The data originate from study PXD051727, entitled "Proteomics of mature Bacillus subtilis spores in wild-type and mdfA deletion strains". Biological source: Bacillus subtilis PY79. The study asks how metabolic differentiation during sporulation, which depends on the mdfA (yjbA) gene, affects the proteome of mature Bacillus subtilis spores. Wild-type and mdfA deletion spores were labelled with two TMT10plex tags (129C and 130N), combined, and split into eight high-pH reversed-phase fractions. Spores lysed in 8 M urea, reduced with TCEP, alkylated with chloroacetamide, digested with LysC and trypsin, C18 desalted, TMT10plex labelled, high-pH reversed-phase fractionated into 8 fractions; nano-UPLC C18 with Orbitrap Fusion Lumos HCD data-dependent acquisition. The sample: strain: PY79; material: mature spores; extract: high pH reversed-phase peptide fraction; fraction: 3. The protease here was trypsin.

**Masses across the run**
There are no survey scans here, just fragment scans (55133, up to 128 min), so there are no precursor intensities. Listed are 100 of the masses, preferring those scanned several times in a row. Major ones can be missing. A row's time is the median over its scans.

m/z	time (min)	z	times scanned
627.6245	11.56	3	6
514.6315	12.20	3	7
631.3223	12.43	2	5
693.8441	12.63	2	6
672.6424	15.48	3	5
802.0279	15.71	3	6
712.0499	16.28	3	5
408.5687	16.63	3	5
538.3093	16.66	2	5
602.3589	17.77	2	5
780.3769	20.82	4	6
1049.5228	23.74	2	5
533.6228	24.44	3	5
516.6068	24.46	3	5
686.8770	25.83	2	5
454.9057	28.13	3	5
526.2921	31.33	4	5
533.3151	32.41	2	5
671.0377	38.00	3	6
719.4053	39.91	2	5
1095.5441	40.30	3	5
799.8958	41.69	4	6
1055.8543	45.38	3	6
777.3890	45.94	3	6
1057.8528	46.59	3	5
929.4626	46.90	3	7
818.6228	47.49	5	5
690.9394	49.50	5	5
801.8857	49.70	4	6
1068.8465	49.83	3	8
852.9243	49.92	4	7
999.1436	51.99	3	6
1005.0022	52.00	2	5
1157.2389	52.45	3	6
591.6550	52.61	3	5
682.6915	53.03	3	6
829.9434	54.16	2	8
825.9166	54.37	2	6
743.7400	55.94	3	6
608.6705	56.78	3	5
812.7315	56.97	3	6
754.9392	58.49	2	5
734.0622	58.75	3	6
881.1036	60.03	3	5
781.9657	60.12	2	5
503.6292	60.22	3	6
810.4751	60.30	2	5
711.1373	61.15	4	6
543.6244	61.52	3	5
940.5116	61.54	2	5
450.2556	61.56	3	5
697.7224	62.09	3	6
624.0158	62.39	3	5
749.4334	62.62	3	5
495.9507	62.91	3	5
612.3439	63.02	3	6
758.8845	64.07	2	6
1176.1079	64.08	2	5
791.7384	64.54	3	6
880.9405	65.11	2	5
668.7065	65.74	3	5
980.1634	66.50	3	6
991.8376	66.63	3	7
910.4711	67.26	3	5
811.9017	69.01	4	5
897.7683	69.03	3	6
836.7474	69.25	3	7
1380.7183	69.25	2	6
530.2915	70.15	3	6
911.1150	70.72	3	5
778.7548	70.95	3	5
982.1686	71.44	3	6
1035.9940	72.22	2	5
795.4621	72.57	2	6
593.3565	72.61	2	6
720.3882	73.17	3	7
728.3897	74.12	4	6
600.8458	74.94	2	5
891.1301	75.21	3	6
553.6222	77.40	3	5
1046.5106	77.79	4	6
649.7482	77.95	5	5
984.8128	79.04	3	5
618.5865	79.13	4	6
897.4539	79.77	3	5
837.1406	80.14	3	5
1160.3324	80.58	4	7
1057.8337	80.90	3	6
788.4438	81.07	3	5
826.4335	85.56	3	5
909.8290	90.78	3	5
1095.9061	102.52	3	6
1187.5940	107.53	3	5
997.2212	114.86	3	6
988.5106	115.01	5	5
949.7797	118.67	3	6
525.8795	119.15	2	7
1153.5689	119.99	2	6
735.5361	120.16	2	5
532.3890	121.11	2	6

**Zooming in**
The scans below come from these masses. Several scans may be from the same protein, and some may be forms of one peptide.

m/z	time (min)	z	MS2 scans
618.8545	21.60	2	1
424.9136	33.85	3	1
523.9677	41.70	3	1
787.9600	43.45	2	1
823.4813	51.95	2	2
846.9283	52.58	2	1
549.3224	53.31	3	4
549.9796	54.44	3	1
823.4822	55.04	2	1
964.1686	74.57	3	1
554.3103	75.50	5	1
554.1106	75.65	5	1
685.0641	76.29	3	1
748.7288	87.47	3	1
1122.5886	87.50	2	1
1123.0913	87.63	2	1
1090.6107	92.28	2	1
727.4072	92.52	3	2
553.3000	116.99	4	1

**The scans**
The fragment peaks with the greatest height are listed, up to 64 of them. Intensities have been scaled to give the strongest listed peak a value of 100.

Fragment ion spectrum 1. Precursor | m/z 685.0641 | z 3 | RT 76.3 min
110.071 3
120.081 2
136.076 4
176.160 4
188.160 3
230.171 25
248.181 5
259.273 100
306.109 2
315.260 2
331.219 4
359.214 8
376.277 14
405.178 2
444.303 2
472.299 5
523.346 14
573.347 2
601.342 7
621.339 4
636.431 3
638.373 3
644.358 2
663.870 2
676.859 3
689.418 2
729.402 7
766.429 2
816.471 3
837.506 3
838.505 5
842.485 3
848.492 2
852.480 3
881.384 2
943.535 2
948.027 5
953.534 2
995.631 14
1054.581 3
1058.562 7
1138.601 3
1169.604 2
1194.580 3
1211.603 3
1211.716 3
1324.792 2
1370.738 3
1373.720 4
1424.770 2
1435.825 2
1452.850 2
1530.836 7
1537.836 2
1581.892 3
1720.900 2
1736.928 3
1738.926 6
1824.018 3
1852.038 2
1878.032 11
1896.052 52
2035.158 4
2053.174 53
Annotated peaks: 2053.17 -> precursor, 230.17 -> intact tag, 523.35 -> y2, 995.63 -> y4, 376.28 -> y1, 359.21 -> b1, 601.34 -> b3, 1058.56 -> b7, 729.40 -> b4, 1530.84 -> b9, 472.30 -> b2, 331.22 -> a1, 1211.72 -> y6, 1581.89 -> y9, 842.49 -> b5, 638.37 -> y3, 1324.79 -> y7, 120.08 -> imm. F, 1452.85 -> y8, 943.54 -> b6, 573.35 -> a3, 444.30 -> a2, 1435.83 -> y8-NH3
Candidate peptides:
1. [+229.1629]-ELEQLTDK[+229.1629]DFK[+229.1629] (secure)

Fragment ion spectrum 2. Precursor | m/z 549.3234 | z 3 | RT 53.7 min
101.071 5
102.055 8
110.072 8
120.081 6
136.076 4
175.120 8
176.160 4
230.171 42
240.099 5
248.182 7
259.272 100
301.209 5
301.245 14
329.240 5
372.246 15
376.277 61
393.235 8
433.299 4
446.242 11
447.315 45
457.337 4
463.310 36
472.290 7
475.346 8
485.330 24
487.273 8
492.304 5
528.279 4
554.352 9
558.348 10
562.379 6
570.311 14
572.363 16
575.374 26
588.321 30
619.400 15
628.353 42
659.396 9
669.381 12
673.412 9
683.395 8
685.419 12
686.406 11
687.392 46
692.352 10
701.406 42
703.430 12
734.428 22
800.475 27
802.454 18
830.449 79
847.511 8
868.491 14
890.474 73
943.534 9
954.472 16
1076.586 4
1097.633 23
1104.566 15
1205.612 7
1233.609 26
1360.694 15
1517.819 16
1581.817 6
Annotated peaks: 830.45 -> b6, 376.28 -> y1, 447.32 -> y2, 230.17 -> intact tag, 701.41 -> b5, 575.37 -> y3, 485.33 -> b3, 802.45 -> a6, 572.36 -> b4, 372.25 -> b2, 703.43 -> y4, 685.42 -> y4-H2O, 686.41 -> y4-NH3, 558.35 -> y3-NH3, 673.41 -> a5, 554.35 -> b4-H2O, 943.53 -> b7, 102.06 -> imm. E, 683.40 -> b5-H2O, 301.21 -> b1, 101.07 -> imm. Q, 457.34 -> a3
Candidate peptides:
1. [+229.1629]-AAISEEIQQAK[+229.1629] (secure)

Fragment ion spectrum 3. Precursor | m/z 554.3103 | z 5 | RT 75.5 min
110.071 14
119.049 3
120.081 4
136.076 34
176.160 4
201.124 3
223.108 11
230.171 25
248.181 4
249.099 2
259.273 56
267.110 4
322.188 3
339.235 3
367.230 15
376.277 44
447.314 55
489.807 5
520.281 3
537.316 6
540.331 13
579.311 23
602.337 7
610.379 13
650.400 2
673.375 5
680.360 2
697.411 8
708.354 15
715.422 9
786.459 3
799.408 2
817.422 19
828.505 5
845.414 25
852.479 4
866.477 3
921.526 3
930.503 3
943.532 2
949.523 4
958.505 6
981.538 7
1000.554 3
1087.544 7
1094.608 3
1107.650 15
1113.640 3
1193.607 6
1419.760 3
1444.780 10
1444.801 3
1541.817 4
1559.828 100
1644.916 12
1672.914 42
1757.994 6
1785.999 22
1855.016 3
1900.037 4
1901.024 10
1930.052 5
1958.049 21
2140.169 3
Annotated peaks: 1559.83 -> b9, 447.31 -> y2, 376.28 -> y1, 1672.91 -> b10, 136.08 -> imm. Y, 845.41 -> b5, 230.17 -> intact tag, 579.31 -> b3, 1786.00 -> b11, 1958.05 -> b13, 817.42 -> a5, 708.35 -> b4, 367.23 -> b1, 110.07 -> imm. H, 610.38 -> y3, 1644.92 -> a10, 1901.02 -> b12, 715.42 -> int LEK[+229.1629]D, 697.41 -> y4, 1087.54 -> b7, 602.34 -> int EK[+229.1629]D, 1757.99 -> a11, 958.51 -> b6, 1930.05 -> a13, 1541.82 -> b9-H2O, 267.11 -> int EH, 339.24 -> a1, 2140.17 -> b15-H2O, 930.50 -> a6, 201.12 -> int LS, 1444.80 -> b8, 680.36 -> a4, 249.10 -> int EH-H2O
Candidate peptides:
1. [+229.1629]-HPDEHLEK[+229.1629]DLLN[+0.9840]GLSYAK[+229.1629] (probable)

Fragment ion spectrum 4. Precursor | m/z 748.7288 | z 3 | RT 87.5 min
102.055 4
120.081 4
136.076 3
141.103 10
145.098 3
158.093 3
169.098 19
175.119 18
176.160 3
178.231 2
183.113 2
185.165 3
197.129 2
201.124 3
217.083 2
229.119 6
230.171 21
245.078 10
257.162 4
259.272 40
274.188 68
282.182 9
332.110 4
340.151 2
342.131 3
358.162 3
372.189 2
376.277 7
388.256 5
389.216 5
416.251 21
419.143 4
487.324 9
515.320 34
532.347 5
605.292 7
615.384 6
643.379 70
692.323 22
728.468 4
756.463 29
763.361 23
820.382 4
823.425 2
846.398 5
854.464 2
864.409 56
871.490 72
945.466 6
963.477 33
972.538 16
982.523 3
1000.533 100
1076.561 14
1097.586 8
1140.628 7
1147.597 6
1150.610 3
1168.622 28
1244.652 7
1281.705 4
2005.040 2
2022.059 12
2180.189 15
Annotated peaks: 1000.53 -> b6, 871.49 -> b5, 643.38 -> b3, 274.19 -> y2, 864.41 -> y8, 515.32 -> b2, 963.48 -> y9, 756.46 -> b4, 1168.62 -> b8, 763.36 -> y7, 692.32 -> y6, 230.17 -> intact tag, 416.25 -> b1, 169.10 -> int PA, 175.12 -> y1, 972.54 -> a6, 1076.56 -> y10, 141.10 -> int PA-CO, 245.08 -> int DE, 282.18 -> int PAL, 487.32 -> a2, 1097.59 -> b7, 605.29 -> y5, 1140.63 -> a8, 1244.65 -> y12, 1147.60 -> y11, 615.38 -> a3, 945.47 -> y9-H2O, 229.12 -> int ID, 846.40 -> y8-H2O, 388.26 -> a1, 389.22 -> y3, 1281.71 -> b9, 257.16 -> y2-NH3, 728.47 -> a4, 419.14 -> int SSED, 332.11 -> int SED, 102.06 -> imm. E, 158.09 -> y1-NH3, 1150.61 -> b8-H2O, 201.12 -> int VT, 982.52 -> b6-H2O, 342.13 -> int DEP, 358.16 -> int IDE, 372.19 -> y3-NH3, 340.15 -> int IDE-H2O, 854.46 -> b5-NH3, 183.11 -> int VT-H2O, 217.08 -> int SE
Candidate peptides:
1. [+229.1629]-WVQIDEPALVTASSEDVR (secure)

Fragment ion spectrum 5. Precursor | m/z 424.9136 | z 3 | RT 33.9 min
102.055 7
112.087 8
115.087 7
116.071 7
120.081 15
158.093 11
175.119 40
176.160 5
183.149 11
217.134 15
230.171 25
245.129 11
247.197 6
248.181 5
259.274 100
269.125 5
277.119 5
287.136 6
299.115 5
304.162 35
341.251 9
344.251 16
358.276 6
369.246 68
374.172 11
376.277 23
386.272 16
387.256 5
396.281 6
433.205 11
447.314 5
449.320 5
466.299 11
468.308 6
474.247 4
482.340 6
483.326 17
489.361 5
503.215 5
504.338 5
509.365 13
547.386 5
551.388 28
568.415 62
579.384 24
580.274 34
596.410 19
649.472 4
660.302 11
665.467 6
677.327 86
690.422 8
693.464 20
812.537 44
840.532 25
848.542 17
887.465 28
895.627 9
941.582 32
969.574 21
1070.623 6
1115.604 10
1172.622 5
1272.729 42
Annotated peaks: 677.33 -> y5, 568.42 -> a3, 812.54 -> a5, 1272.73 -> precursor, 175.12 -> y1, 304.16 -> y2, 580.27 -> y4, 941.58 -> a6, 887.47 -> y7, 230.17 -> intact tag, 840.53 -> b5, 579.38 -> b3-NH3, 969.57 -> b6, 693.46 -> b4, 596.41 -> b3, 483.33 -> b2, 386.27 -> b1, 217.13 -> int PF-CO, 120.08 -> imm. F, 433.21 -> y3, 466.30 -> b2-NH3, 660.30 -> y5-NH3, 245.13 -> int PF, 374.17 -> int PFE, 158.09 -> y1-NH3, 112.09 -> imm. R-NH3, 102.06 -> imm. E, 287.14 -> y2-NH3, 358.28 -> a1, 665.47 -> a4, 277.12 -> int FE, 503.22 -> int PFEE
Candidate peptides:
1. [+229.1629]-RPIPFEER (secure)

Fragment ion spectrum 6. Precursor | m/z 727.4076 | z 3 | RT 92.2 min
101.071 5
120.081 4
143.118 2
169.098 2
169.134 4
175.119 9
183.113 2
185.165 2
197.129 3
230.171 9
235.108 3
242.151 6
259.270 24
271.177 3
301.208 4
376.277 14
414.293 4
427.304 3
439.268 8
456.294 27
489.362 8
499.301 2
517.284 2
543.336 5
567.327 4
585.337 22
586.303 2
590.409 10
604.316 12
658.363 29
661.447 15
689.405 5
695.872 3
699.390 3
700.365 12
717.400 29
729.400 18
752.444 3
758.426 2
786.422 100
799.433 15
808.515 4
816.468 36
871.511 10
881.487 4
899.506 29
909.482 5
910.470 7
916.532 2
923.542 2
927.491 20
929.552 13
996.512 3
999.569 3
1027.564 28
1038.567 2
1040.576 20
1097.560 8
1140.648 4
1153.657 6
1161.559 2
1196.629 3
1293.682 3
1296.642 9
Annotated peaks: 786.42 -> b6, 658.36 -> b4, 899.51 -> b7, 1027.56 -> b8, 456.29 -> y4, 585.34 -> y5, 927.49 -> y8, 1040.58 -> y9, 729.40 -> b5, 799.43 -> y7, 700.37 -> y6, 871.51 -> a7, 175.12 -> y1, 230.17 -> intact tag, 439.27 -> y4-NH3, 910.47 -> y8-NH3, 1153.66 -> y10, 242.15 -> int IQ, 543.34 -> b3, 101.07 -> imm. Q, 909.48 -> y8-H2O, 567.33 -> y5-H2O, 414.29 -> b2, 301.21 -> b1, 1140.65 -> b9, 999.57 -> a8, 271.18 -> y2-NH3, 169.10 -> int PA, 758.43 -> a6
Candidate peptides:
1. [+229.1629]-ALEDAGIQIIQVDEPALR (secure)
Apparently also in the isolation window: [+229.1629]-EASSLVLVDDNFATIK[+229.1629], charge 3, m/z 727.41; its peaks: 376.28 -> y1, 489.36 -> y2, 517.28 -> b3, 590.41 -> y3, 604.32 -> b4, 661.45 -> y4, 717.40 -> b5, 808.52 -> y5, 816.47 -> b6, 929.55 -> b7

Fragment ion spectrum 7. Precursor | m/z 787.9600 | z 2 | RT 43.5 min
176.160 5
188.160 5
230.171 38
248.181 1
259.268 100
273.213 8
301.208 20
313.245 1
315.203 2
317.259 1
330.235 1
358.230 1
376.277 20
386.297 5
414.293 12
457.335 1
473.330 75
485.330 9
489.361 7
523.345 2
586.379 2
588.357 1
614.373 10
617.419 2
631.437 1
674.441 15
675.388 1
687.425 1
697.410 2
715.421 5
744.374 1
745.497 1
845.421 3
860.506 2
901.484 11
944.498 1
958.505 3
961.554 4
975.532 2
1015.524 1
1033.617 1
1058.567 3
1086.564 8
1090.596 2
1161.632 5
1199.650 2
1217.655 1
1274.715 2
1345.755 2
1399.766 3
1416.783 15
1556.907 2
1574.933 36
Annotated peaks: 230.17 -> intact tag, 376.28 -> y1, 1086.56 -> b8, 489.36 -> y2, 845.42 -> b5, 1058.57 -> a8, 1199.65 -> b9, 744.37 -> b4, 1015.52 -> b7, 358.23 -> b1, 330.24 -> a1, 944.50 -> b6, 631.44 -> y4
Candidate peptides:
1. [+229.1629]-QQEETVAALK[+229.1629] (probable)

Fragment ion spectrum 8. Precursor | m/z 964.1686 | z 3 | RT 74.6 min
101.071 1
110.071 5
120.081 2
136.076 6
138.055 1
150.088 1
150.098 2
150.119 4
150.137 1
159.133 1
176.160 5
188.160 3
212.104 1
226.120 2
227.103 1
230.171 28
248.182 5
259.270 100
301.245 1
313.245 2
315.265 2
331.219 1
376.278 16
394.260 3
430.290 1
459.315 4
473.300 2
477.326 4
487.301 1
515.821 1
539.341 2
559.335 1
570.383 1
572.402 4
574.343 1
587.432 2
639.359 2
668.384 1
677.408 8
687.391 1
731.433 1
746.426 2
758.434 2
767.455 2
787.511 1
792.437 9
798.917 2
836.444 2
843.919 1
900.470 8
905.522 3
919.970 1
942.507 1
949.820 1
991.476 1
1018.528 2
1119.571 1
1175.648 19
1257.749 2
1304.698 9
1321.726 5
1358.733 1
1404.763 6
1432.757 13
Annotated peaks: 230.17 -> intact tag, 1175.65 -> b6, 376.28 -> y1, 1432.76 -> b8, 792.44 -> y5, 1304.70 -> b7, 677.41 -> y4, 136.08 -> imm. Y, 1404.76 -> a8, 459.32 -> y2-H2O, 477.33 -> y2, 394.26 -> b3^2+, 905.52 -> y6, 120.08 -> imm. F, 587.43 -> b1, 787.51 -> b3, 487.30 -> b4^2+, 101.07 -> imm. Q
Candidate peptides:
1. [+229.1629]-K[+229.1629]AEWSDEQYQNFIN[+0.9840]AETK[+229.1629] isolated at M+1 (favoured)
2. [+229.1629]-K[+229.1629]AEWSDEQYQN[+0.9840]FIN[+0.9840]AETK[+229.1629] (outside chance)

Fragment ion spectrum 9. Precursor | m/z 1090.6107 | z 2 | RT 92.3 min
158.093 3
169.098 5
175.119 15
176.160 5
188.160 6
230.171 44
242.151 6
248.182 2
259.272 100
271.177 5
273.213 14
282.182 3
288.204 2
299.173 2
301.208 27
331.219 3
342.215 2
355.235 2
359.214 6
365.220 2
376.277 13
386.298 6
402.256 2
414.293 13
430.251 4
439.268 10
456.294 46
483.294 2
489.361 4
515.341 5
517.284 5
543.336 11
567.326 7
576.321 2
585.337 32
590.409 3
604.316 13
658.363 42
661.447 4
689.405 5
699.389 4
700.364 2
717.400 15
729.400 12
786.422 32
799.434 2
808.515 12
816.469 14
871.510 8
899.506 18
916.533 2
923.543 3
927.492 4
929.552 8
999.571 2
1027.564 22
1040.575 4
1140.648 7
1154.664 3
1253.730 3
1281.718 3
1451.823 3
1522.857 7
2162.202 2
The same neutral mass as scan 6, in a different charge state and at about the same time. Recurring here: that scan's b9, y1, y4, y5, y6, y7, y8 and y9.
Annotated peaks: 456.29 -> y4, 230.17 -> intact tag, 658.36 -> b4, 585.34 -> y5, 786.42 -> b6, 301.21 -> b1, 1027.56 -> b8, 899.51 -> b7, 175.12 -> y1, 273.21 -> a1, 414.29 -> b2, 729.40 -> b5, 543.34 -> b3, 439.27 -> y4-NH3, 871.51 -> a7, 1140.65 -> b9, 567.33 -> y5-H2O, 1522.86 -> y14, 386.30 -> a2, 242.15 -> int IQ, 169.10 -> int PA, 271.18 -> y2-NH3, 515.34 -> a3, 1040.58 -> y9, 927.49 -> y8, 1451.82 -> y13, 1281.72 -> y11, 282.18 -> int PAL, 1253.73 -> b10, 158.09 -> y1-NH3, 799.43 -> y7, 355.24 -> int IQI, 700.36 -> y6, 299.17 -> int GIQ, 999.57 -> a8, 288.20 -> y2, 342.22 -> y3-NH3, 483.29 -> int QIIQ
Candidate peptides:
1. [+229.1629]-ALEDAGIQIIQVDEPALR (secure)

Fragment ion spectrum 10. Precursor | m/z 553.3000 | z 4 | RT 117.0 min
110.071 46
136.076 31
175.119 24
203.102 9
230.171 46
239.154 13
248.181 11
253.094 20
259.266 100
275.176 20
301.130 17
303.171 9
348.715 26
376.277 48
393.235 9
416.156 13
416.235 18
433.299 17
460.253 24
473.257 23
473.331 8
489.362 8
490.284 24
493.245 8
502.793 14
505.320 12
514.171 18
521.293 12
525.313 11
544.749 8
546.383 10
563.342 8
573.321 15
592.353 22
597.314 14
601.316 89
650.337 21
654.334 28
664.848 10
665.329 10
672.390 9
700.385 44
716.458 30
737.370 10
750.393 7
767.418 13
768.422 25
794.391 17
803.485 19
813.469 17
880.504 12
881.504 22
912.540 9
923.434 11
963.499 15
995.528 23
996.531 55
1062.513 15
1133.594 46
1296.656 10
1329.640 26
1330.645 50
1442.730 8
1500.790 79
Annotated peaks: none
Candidate peptides: no reliable match
A peptide near this m/z would explain some peaks: [+229.1629]-ADGQVLVYHDIIGHGVER, charge 4, m/z 552.55; its peaks: 175.12 -> y1, 416.24 -> b2, 460.25 -> y4, 473.26 -> b3, 597.31 -> y5, 601.32 -> b4, 654.33 -> y6, 700.39 -> b5, 767.42 -> y7, 813.47 -> b6, 880.50 -> y8, 912.54 -> b7, 995.53 -> y9

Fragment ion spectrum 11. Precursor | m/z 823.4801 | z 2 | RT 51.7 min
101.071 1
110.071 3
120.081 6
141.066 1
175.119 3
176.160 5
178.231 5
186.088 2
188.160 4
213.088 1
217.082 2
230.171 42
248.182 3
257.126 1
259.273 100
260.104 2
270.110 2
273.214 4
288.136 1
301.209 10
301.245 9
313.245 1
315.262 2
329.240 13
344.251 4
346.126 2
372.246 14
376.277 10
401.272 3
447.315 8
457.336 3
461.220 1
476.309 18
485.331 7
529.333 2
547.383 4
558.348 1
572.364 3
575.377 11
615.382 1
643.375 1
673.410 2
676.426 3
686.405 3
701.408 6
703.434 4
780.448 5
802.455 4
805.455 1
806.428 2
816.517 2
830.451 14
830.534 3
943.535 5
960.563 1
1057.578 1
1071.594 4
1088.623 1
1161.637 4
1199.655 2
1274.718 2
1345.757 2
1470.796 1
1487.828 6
Same neutral mass as scan 2, in a different charge state, but 2 min earlier. Shared peaks include that scan's b4, b5, b6, b7, y1, y2, y3 and y4.
Annotated peaks: 230.17 -> intact tag, 830.45 -> b6, 372.25 -> b2, 575.38 -> y3, 376.28 -> y1, 301.21 -> b1, 447.32 -> y2, 485.33 -> b3, 701.41 -> b5, 943.54 -> b7, 273.21 -> a1, 344.25 -> a2, 703.43 -> y4, 802.46 -> a6, 1161.64 -> y8, 1071.59 -> b8, 572.36 -> b4, 457.34 -> a3, 686.41 -> y4-NH3, 816.52 -> y5, 1199.66 -> b9, 346.13 -> int SEE, 673.41 -> a5, 1274.72 -> y9, 1345.76 -> y10, 101.07 -> imm. Q, 558.35 -> y3-NH3, 1057.58 -> y7-NH3
Candidate peptides:
1. [+229.1629]-AAISEEIQQAK[+229.1629] (secure)

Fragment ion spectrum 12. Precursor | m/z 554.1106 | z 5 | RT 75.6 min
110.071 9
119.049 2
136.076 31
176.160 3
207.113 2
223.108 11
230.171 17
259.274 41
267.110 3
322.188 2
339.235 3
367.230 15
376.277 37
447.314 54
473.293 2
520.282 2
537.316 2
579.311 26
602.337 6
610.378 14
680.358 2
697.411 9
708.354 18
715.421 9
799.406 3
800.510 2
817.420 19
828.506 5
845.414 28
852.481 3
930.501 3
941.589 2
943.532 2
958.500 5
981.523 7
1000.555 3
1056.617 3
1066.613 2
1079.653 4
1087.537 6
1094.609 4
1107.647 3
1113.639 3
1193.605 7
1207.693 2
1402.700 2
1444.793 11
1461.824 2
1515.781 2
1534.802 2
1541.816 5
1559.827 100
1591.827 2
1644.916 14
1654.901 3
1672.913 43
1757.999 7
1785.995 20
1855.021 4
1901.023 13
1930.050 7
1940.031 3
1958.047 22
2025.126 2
Relative to scan 3, the neutral mass is about 1.00 Da lighter. Shared peaks include scan 3's b8, b9, b10, b11, y1, y2, y3 and y4.
Annotated peaks: 1559.83 -> b9, 447.31 -> y2, 1672.91 -> b10, 376.28 -> y1, 136.08 -> imm. Y, 845.41 -> b5, 579.31 -> b3, 1786.00 -> b11, 817.42 -> a5, 708.35 -> b4, 230.17 -> intact tag, 367.23 -> b1, 1644.92 -> a10, 610.38 -> y3, 1444.79 -> b8, 110.07 -> imm. H, 697.41 -> y4, 715.42 -> int LEK[+229.1629]D, 1758.00 -> a11, 602.34 -> int EK[+229.1629]D, 1087.54 -> b7, 958.50 -> b6, 1541.82 -> b9-H2O, 339.24 -> a1, 267.11 -> int EH, 930.50 -> a6, 1940.03 -> b13-NH3, 1654.90 -> b10-H2O, 680.36 -> a4, 473.29 -> int K[+229.1629]D
Candidate peptides:
1. [+229.1629]-HPDEHLEK[+229.1629]DLLNGLSYAK[+229.1629] (probable)

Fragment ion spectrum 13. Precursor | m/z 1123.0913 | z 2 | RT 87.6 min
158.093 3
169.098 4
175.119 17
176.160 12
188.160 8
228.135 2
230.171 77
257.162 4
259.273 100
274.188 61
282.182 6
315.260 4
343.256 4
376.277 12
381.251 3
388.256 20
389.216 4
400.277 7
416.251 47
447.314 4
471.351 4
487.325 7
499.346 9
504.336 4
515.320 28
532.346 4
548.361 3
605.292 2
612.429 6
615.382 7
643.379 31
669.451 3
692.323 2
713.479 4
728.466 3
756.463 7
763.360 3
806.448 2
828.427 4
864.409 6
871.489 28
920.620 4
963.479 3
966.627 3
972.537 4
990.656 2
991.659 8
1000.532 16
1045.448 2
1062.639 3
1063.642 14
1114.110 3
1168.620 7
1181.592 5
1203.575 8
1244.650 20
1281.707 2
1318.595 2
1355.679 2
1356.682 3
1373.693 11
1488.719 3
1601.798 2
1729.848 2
Annotated peaks: 230.17 -> intact tag, 274.19 -> y2, 416.25 -> b1, 643.38 -> b3, 871.49 -> b5, 515.32 -> b2, 388.26 -> a1, 1244.65 -> y12, 175.12 -> y1, 1000.53 -> b6, 1373.69 -> y13, 615.38 -> a3, 756.46 -> b4, 487.33 -> a2, 1168.62 -> b8, 864.41 -> y8, 282.18 -> int PAL, 257.16 -> y2-NH3, 389.22 -> y3, 972.54 -> a6, 169.10 -> int PA, 763.36 -> y7, 1488.72 -> y14, 963.48 -> y9, 1356.68 -> y13-H2O 13C, 728.47 -> a4, 158.09 -> y1-NH3, 381.25 -> int PALV, 228.14 -> int VQ, 1601.80 -> y15, 1281.71 -> b9, 605.29 -> y5, 692.32 -> y6, 1355.68 -> y13-H2O
Candidate peptides:
1. [+229.1629]-WVQIDEPALVTASSEDVR isolated at M+1 (secure)

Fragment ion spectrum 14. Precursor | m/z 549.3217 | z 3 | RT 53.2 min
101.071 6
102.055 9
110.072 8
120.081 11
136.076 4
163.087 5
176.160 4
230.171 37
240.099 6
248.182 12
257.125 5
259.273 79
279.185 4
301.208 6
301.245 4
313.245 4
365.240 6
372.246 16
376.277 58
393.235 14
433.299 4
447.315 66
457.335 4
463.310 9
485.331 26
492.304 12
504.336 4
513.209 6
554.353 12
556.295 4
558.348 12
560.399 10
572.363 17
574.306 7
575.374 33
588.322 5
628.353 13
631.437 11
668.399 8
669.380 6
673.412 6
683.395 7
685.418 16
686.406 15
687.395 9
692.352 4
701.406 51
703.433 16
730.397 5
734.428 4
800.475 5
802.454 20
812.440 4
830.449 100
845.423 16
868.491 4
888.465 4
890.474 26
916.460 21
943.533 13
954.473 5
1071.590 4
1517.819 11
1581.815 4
Same neutral mass as scan 11, in a different charge state, but 2 min later. Shared peaks include that scan's b5, b6, b7, b8, y1, y2, y3 and y4.
Annotated peaks: 830.45 -> b6, 447.32 -> y2, 376.28 -> y1, 701.41 -> b5, 230.17 -> intact tag, 575.37 -> y3, 485.33 -> b3, 802.45 -> a6, 572.36 -> b4, 685.42 -> y4-H2O, 372.25 -> b2, 703.43 -> y4, 686.41 -> y4-NH3, 943.53 -> b7, 554.35 -> b4-H2O, 558.35 -> y3-NH3, 102.06 -> imm. E, 683.40 -> b5-H2O, 673.41 -> a5, 301.21 -> b1, 101.07 -> imm. Q, 257.13 -> int QQ, 457.34 -> a3, 812.44 -> b6-H2O, 1071.59 -> b8
Candidate peptides:
1. [+229.1629]-AAISEEIQQAK[+229.1629] (secure)

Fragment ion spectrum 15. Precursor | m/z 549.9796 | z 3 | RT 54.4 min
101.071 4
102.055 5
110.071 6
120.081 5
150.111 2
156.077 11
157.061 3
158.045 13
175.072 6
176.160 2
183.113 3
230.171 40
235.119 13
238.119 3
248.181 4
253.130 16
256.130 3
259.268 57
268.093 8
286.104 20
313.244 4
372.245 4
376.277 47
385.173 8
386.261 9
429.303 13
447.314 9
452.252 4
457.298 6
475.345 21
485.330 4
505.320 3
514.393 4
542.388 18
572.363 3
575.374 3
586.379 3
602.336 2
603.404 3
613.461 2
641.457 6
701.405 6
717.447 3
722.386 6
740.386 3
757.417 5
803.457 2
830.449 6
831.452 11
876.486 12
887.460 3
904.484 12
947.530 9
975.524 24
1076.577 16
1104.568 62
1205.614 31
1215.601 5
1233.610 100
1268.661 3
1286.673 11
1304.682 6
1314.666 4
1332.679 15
Annotated peaks: 376.28 -> y1, 230.17 -> intact tag, 1076.58 -> y7, 429.30 -> y2-H2O, 947.53 -> y6, 447.31 -> y2, 701.41 -> b5, 830.45 -> b6, 102.06 -> imm. E, 485.33 -> b3, 372.25 -> b2, 572.36 -> b4
Candidate peptides:
1. [+229.1629]-AAISEEIQ[+0.9840]Q[+0.9840]AK[+229.1629] (outside chance)
2. [+229.1629]-AAISEEIQ[+0.9840]QAK[+229.1629] isolated at M+1 (outside chance)
Deamidation and a 13C precursor both add about 1 Da.

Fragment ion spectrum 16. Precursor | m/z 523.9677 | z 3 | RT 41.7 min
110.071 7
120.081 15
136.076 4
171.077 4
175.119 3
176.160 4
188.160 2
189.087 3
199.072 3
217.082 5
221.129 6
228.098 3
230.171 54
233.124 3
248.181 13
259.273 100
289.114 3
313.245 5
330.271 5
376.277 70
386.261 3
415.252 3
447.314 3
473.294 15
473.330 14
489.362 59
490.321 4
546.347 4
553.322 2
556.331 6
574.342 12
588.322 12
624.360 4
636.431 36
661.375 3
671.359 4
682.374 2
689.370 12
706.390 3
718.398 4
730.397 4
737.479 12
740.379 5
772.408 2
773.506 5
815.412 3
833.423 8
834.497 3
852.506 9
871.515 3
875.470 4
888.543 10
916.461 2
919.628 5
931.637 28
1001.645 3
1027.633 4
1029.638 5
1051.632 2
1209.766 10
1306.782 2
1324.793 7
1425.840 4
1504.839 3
Annotated peaks: 376.28 -> y1, 489.36 -> y2, 230.17 -> intact tag, 636.43 -> y3, 120.08 -> imm. F, 689.37 -> int TDK[+229.1629]D, 574.34 -> int TDK[+229.1629], 737.48 -> y4, 588.32 -> int DK[+229.1629]D, 1209.77 -> y6, 852.51 -> y5, 833.42 -> b6, 1324.79 -> y7, 556.33 -> int TDK[+229.1629]-H2O, 1425.84 -> y8, 718.40 -> b5, 228.10 -> b3-H2O, 661.38 -> int STDK[+229.1629], 834.50 -> y5-H2O, 815.41 -> b6-H2O, 916.46 -> b7-H2O, 1306.78 -> y7-H2O
Candidate peptides:
1. GSTDK[+229.1629]DTFLK[+229.1629] (secure)

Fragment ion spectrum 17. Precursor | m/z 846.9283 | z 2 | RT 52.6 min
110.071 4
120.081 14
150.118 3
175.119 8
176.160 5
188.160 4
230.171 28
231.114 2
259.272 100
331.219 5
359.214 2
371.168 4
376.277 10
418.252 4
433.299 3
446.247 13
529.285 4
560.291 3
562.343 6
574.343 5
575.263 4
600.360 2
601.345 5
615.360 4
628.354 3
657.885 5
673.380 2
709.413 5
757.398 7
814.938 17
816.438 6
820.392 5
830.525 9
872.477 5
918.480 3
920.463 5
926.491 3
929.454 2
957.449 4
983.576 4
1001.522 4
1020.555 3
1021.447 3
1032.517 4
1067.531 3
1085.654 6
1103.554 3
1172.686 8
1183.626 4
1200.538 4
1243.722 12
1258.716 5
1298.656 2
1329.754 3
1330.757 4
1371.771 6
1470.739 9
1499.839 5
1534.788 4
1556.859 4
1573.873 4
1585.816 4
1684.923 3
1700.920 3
Annotated peaks: 230.17 -> intact tag, 814.94 -> precursor-CH4SO^2+, 120.08 -> imm. F, 446.25 -> b2, 376.28 -> y1, 757.40 -> b5-CH4SO, 562.34 -> y3, 872.48 -> y5, 920.46 -> b6-CH4SO, 709.41 -> y4, 331.22 -> b1, 1001.52 -> y6, 529.29 -> b3-CH4SO, 1183.63 -> y8-CH4SO, 418.25 -> a2, 1067.53 -> b7-CH4SO, 628.35 -> b4-CH4SO, 1298.66 -> y9-CH4SO
Candidate peptides:
1. [+229.1629]-TDM[+15.9949]VEYFGEK[+229.1629] (secure)

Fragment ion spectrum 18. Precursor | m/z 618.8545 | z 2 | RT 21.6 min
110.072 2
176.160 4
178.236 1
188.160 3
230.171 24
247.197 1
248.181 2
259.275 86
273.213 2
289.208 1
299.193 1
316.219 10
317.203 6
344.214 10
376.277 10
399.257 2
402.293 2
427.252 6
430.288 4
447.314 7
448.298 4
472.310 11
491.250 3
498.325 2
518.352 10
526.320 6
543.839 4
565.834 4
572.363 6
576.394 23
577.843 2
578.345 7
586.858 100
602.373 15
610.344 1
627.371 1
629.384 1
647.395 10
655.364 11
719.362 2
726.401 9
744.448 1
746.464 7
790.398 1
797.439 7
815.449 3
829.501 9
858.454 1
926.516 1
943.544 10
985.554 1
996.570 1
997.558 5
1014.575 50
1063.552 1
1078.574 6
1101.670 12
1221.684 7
Annotated peaks: 586.86 -> precursor-CH4SO^2+, 230.17 -> intact tag, 655.36 -> b4-CH4SO, 344.21 -> b1, 518.35 -> y3, 647.40 -> y4, 376.28 -> y1, 316.22 -> a1, 829.50 -> y6-CH4SO, 726.40 -> b5-CH4SO, 447.31 -> y2, 797.44 -> b6-CH4SO, 746.46 -> y5, 526.32 -> b3-CH4SO, 427.25 -> b2-CH4SO, 430.29 -> y2-NH3, 491.25 -> b2, 719.36 -> b4, 790.40 -> b5, 629.38 -> y4-H2O, 610.34 -> precursor-NH3^2+
Candidate peptides:
1. [+229.1629]-NM[+15.9949]VEAAK[+229.1629] (probable)

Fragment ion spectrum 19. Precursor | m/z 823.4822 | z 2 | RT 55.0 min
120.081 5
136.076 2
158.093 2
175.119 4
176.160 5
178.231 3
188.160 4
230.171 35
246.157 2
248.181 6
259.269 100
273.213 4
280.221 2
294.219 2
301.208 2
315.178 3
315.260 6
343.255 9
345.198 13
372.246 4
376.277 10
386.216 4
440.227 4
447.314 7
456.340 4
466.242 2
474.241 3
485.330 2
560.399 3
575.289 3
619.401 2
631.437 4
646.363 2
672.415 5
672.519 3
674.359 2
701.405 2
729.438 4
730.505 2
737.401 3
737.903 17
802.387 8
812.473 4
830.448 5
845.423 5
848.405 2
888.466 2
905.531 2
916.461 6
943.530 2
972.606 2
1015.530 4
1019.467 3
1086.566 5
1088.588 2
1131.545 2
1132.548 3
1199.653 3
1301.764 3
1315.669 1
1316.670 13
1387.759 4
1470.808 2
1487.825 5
The same neutral mass as scan 2, at another charge. The peaks in common include scan 2's b1, b2, b3, b5, b6, b7, y1 and y2.
Annotated peaks: 230.17 -> intact tag, 376.28 -> y1, 447.31 -> y2, 830.45 -> b6, 273.21 -> a1, 372.25 -> b2, 1199.65 -> b9, 301.21 -> b1, 485.33 -> b3, 943.53 -> b7, 701.41 -> b5
Candidate peptides:
1. [+229.1629]-AAISEEIQQAK[+229.1629] (probable)

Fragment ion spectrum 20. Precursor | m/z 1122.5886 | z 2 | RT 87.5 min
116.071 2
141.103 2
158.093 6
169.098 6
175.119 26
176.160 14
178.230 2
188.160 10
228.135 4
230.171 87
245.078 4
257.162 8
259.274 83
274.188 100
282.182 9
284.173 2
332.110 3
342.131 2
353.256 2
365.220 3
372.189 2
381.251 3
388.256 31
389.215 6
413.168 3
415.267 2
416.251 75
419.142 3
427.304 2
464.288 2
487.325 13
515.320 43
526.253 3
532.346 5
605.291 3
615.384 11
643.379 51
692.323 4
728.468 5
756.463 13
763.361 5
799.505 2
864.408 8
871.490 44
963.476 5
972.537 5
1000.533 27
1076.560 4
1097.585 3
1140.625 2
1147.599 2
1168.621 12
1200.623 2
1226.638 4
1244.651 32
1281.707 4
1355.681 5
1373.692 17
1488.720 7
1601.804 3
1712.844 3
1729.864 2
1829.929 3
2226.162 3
Same neutral mass as scan 4, at another charge and at about the same time. Shared peaks include that scan's y5, y6, y7, y8, y9, y10, y11 and y12.
Annotated peaks: 274.19 -> y2, 230.17 -> intact tag, 416.25 -> b1, 643.38 -> b3, 871.49 -> b5, 515.32 -> b2, 1244.65 -> y12, 388.26 -> a1, 1000.53 -> b6, 175.12 -> y1, 1373.69 -> y13, 756.46 -> b4, 487.33 -> a2, 1168.62 -> b8, 615.38 -> a3, 282.18 -> int PAL, 864.41 -> y8, 257.16 -> y2-NH3, 1488.72 -> y14, 389.22 -> y3, 169.10 -> int PA, 158.09 -> y1-NH3, 972.54 -> a6, 763.36 -> y7, 1355.68 -> y13-H2O, 963.48 -> y9, 728.47 -> a4, 1281.71 -> b9, 692.32 -> y6, 245.08 -> int DE, 1076.56 -> y10, 1226.64 -> y12-H2O, 228.14 -> int VQ, 419.14 -> int SSED, 381.25 -> int PALV, 605.29 -> y5, 1601.80 -> y15, 332.11 -> int SED, 413.17 -> int DEPA, 1712.84 -> y16-NH3, 1097.59 -> b7, 342.13 -> int DEP, 1147.60 -> y11, 1140.63 -> a8, 372.19 -> y3-NH3, 1729.86 -> y16, 141.10 -> int PA-CO
Candidate peptides:
1. [+229.1629]-WVQIDEPALVTASSEDVR (secure)

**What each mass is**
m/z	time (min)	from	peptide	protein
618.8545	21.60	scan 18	[+229.1629]-NM[+15.9949]VEAAK[+229.1629]	metE
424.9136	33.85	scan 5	[+229.1629]-RPIPFEER	metE
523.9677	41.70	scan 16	GSTDK[+229.1629]DTFLK[+229.1629]	metE
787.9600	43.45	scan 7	[+229.1629]-QQEETVAALK[+229.1629]	metE
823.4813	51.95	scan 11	[+229.1629]-AAISEEIQQAK[+229.1629]	metE
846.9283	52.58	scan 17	[+229.1629]-TDM[+15.9949]VEYFGEK[+229.1629]	metE
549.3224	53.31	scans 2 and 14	[+229.1629]-AAISEEIQQAK[+229.1629]	metE
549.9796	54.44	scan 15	[+229.1629]-AAISEEIQ[+0.9840]Q[+0.9840]AK[+229.1629] (only a guess)	metE, if the peptide is right
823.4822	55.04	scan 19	[+229.1629]-AAISEEIQQAK[+229.1629]	metE
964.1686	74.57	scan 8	[+229.1629]-K[+229.1629]AEWSDEQYQNFIN[+0.9840]AETK[+229.1629] isolated at M+1 (modification uncertain)	metE
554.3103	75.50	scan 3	[+229.1629]-HPDEHLEK[+229.1629]DLLN[+0.9840]GLSYAK[+229.1629]	metE
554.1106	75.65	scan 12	[+229.1629]-HPDEHLEK[+229.1629]DLLNGLSYAK[+229.1629]	metE
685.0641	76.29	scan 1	[+229.1629]-ELEQLTDK[+229.1629]DFK[+229.1629]	metE
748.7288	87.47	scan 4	[+229.1629]-WVQIDEPALVTASSEDVR	metE
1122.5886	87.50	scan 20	[+229.1629]-WVQIDEPALVTASSEDVR	metE
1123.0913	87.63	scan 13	[+229.1629]-WVQIDEPALVTASSEDVR isolated at M+1	metE
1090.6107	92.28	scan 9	[+229.1629]-ALEDAGIQIIQVDEPALR	metE
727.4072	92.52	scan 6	[+229.1629]-ALEDAGIQIIQVDEPALR	metE
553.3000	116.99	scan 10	unassigned	-

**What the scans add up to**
- Scans 1, 2, 3, 4, 5, 6, 7, 8, 9, 11, 12, 13, 14, 16, 17, 18, 19 and 20: 11 peptides of 5-methyltetrahydropteroyltriglutamate--homocysteine methyltransferase (metE, P80877). These scans cover residues 30-39, 200-217, 334-351, 369-379, 399-417, 453-470, 492-501, 591-608 and 736-752 of its 762 residues. Scan 15 may belong here too.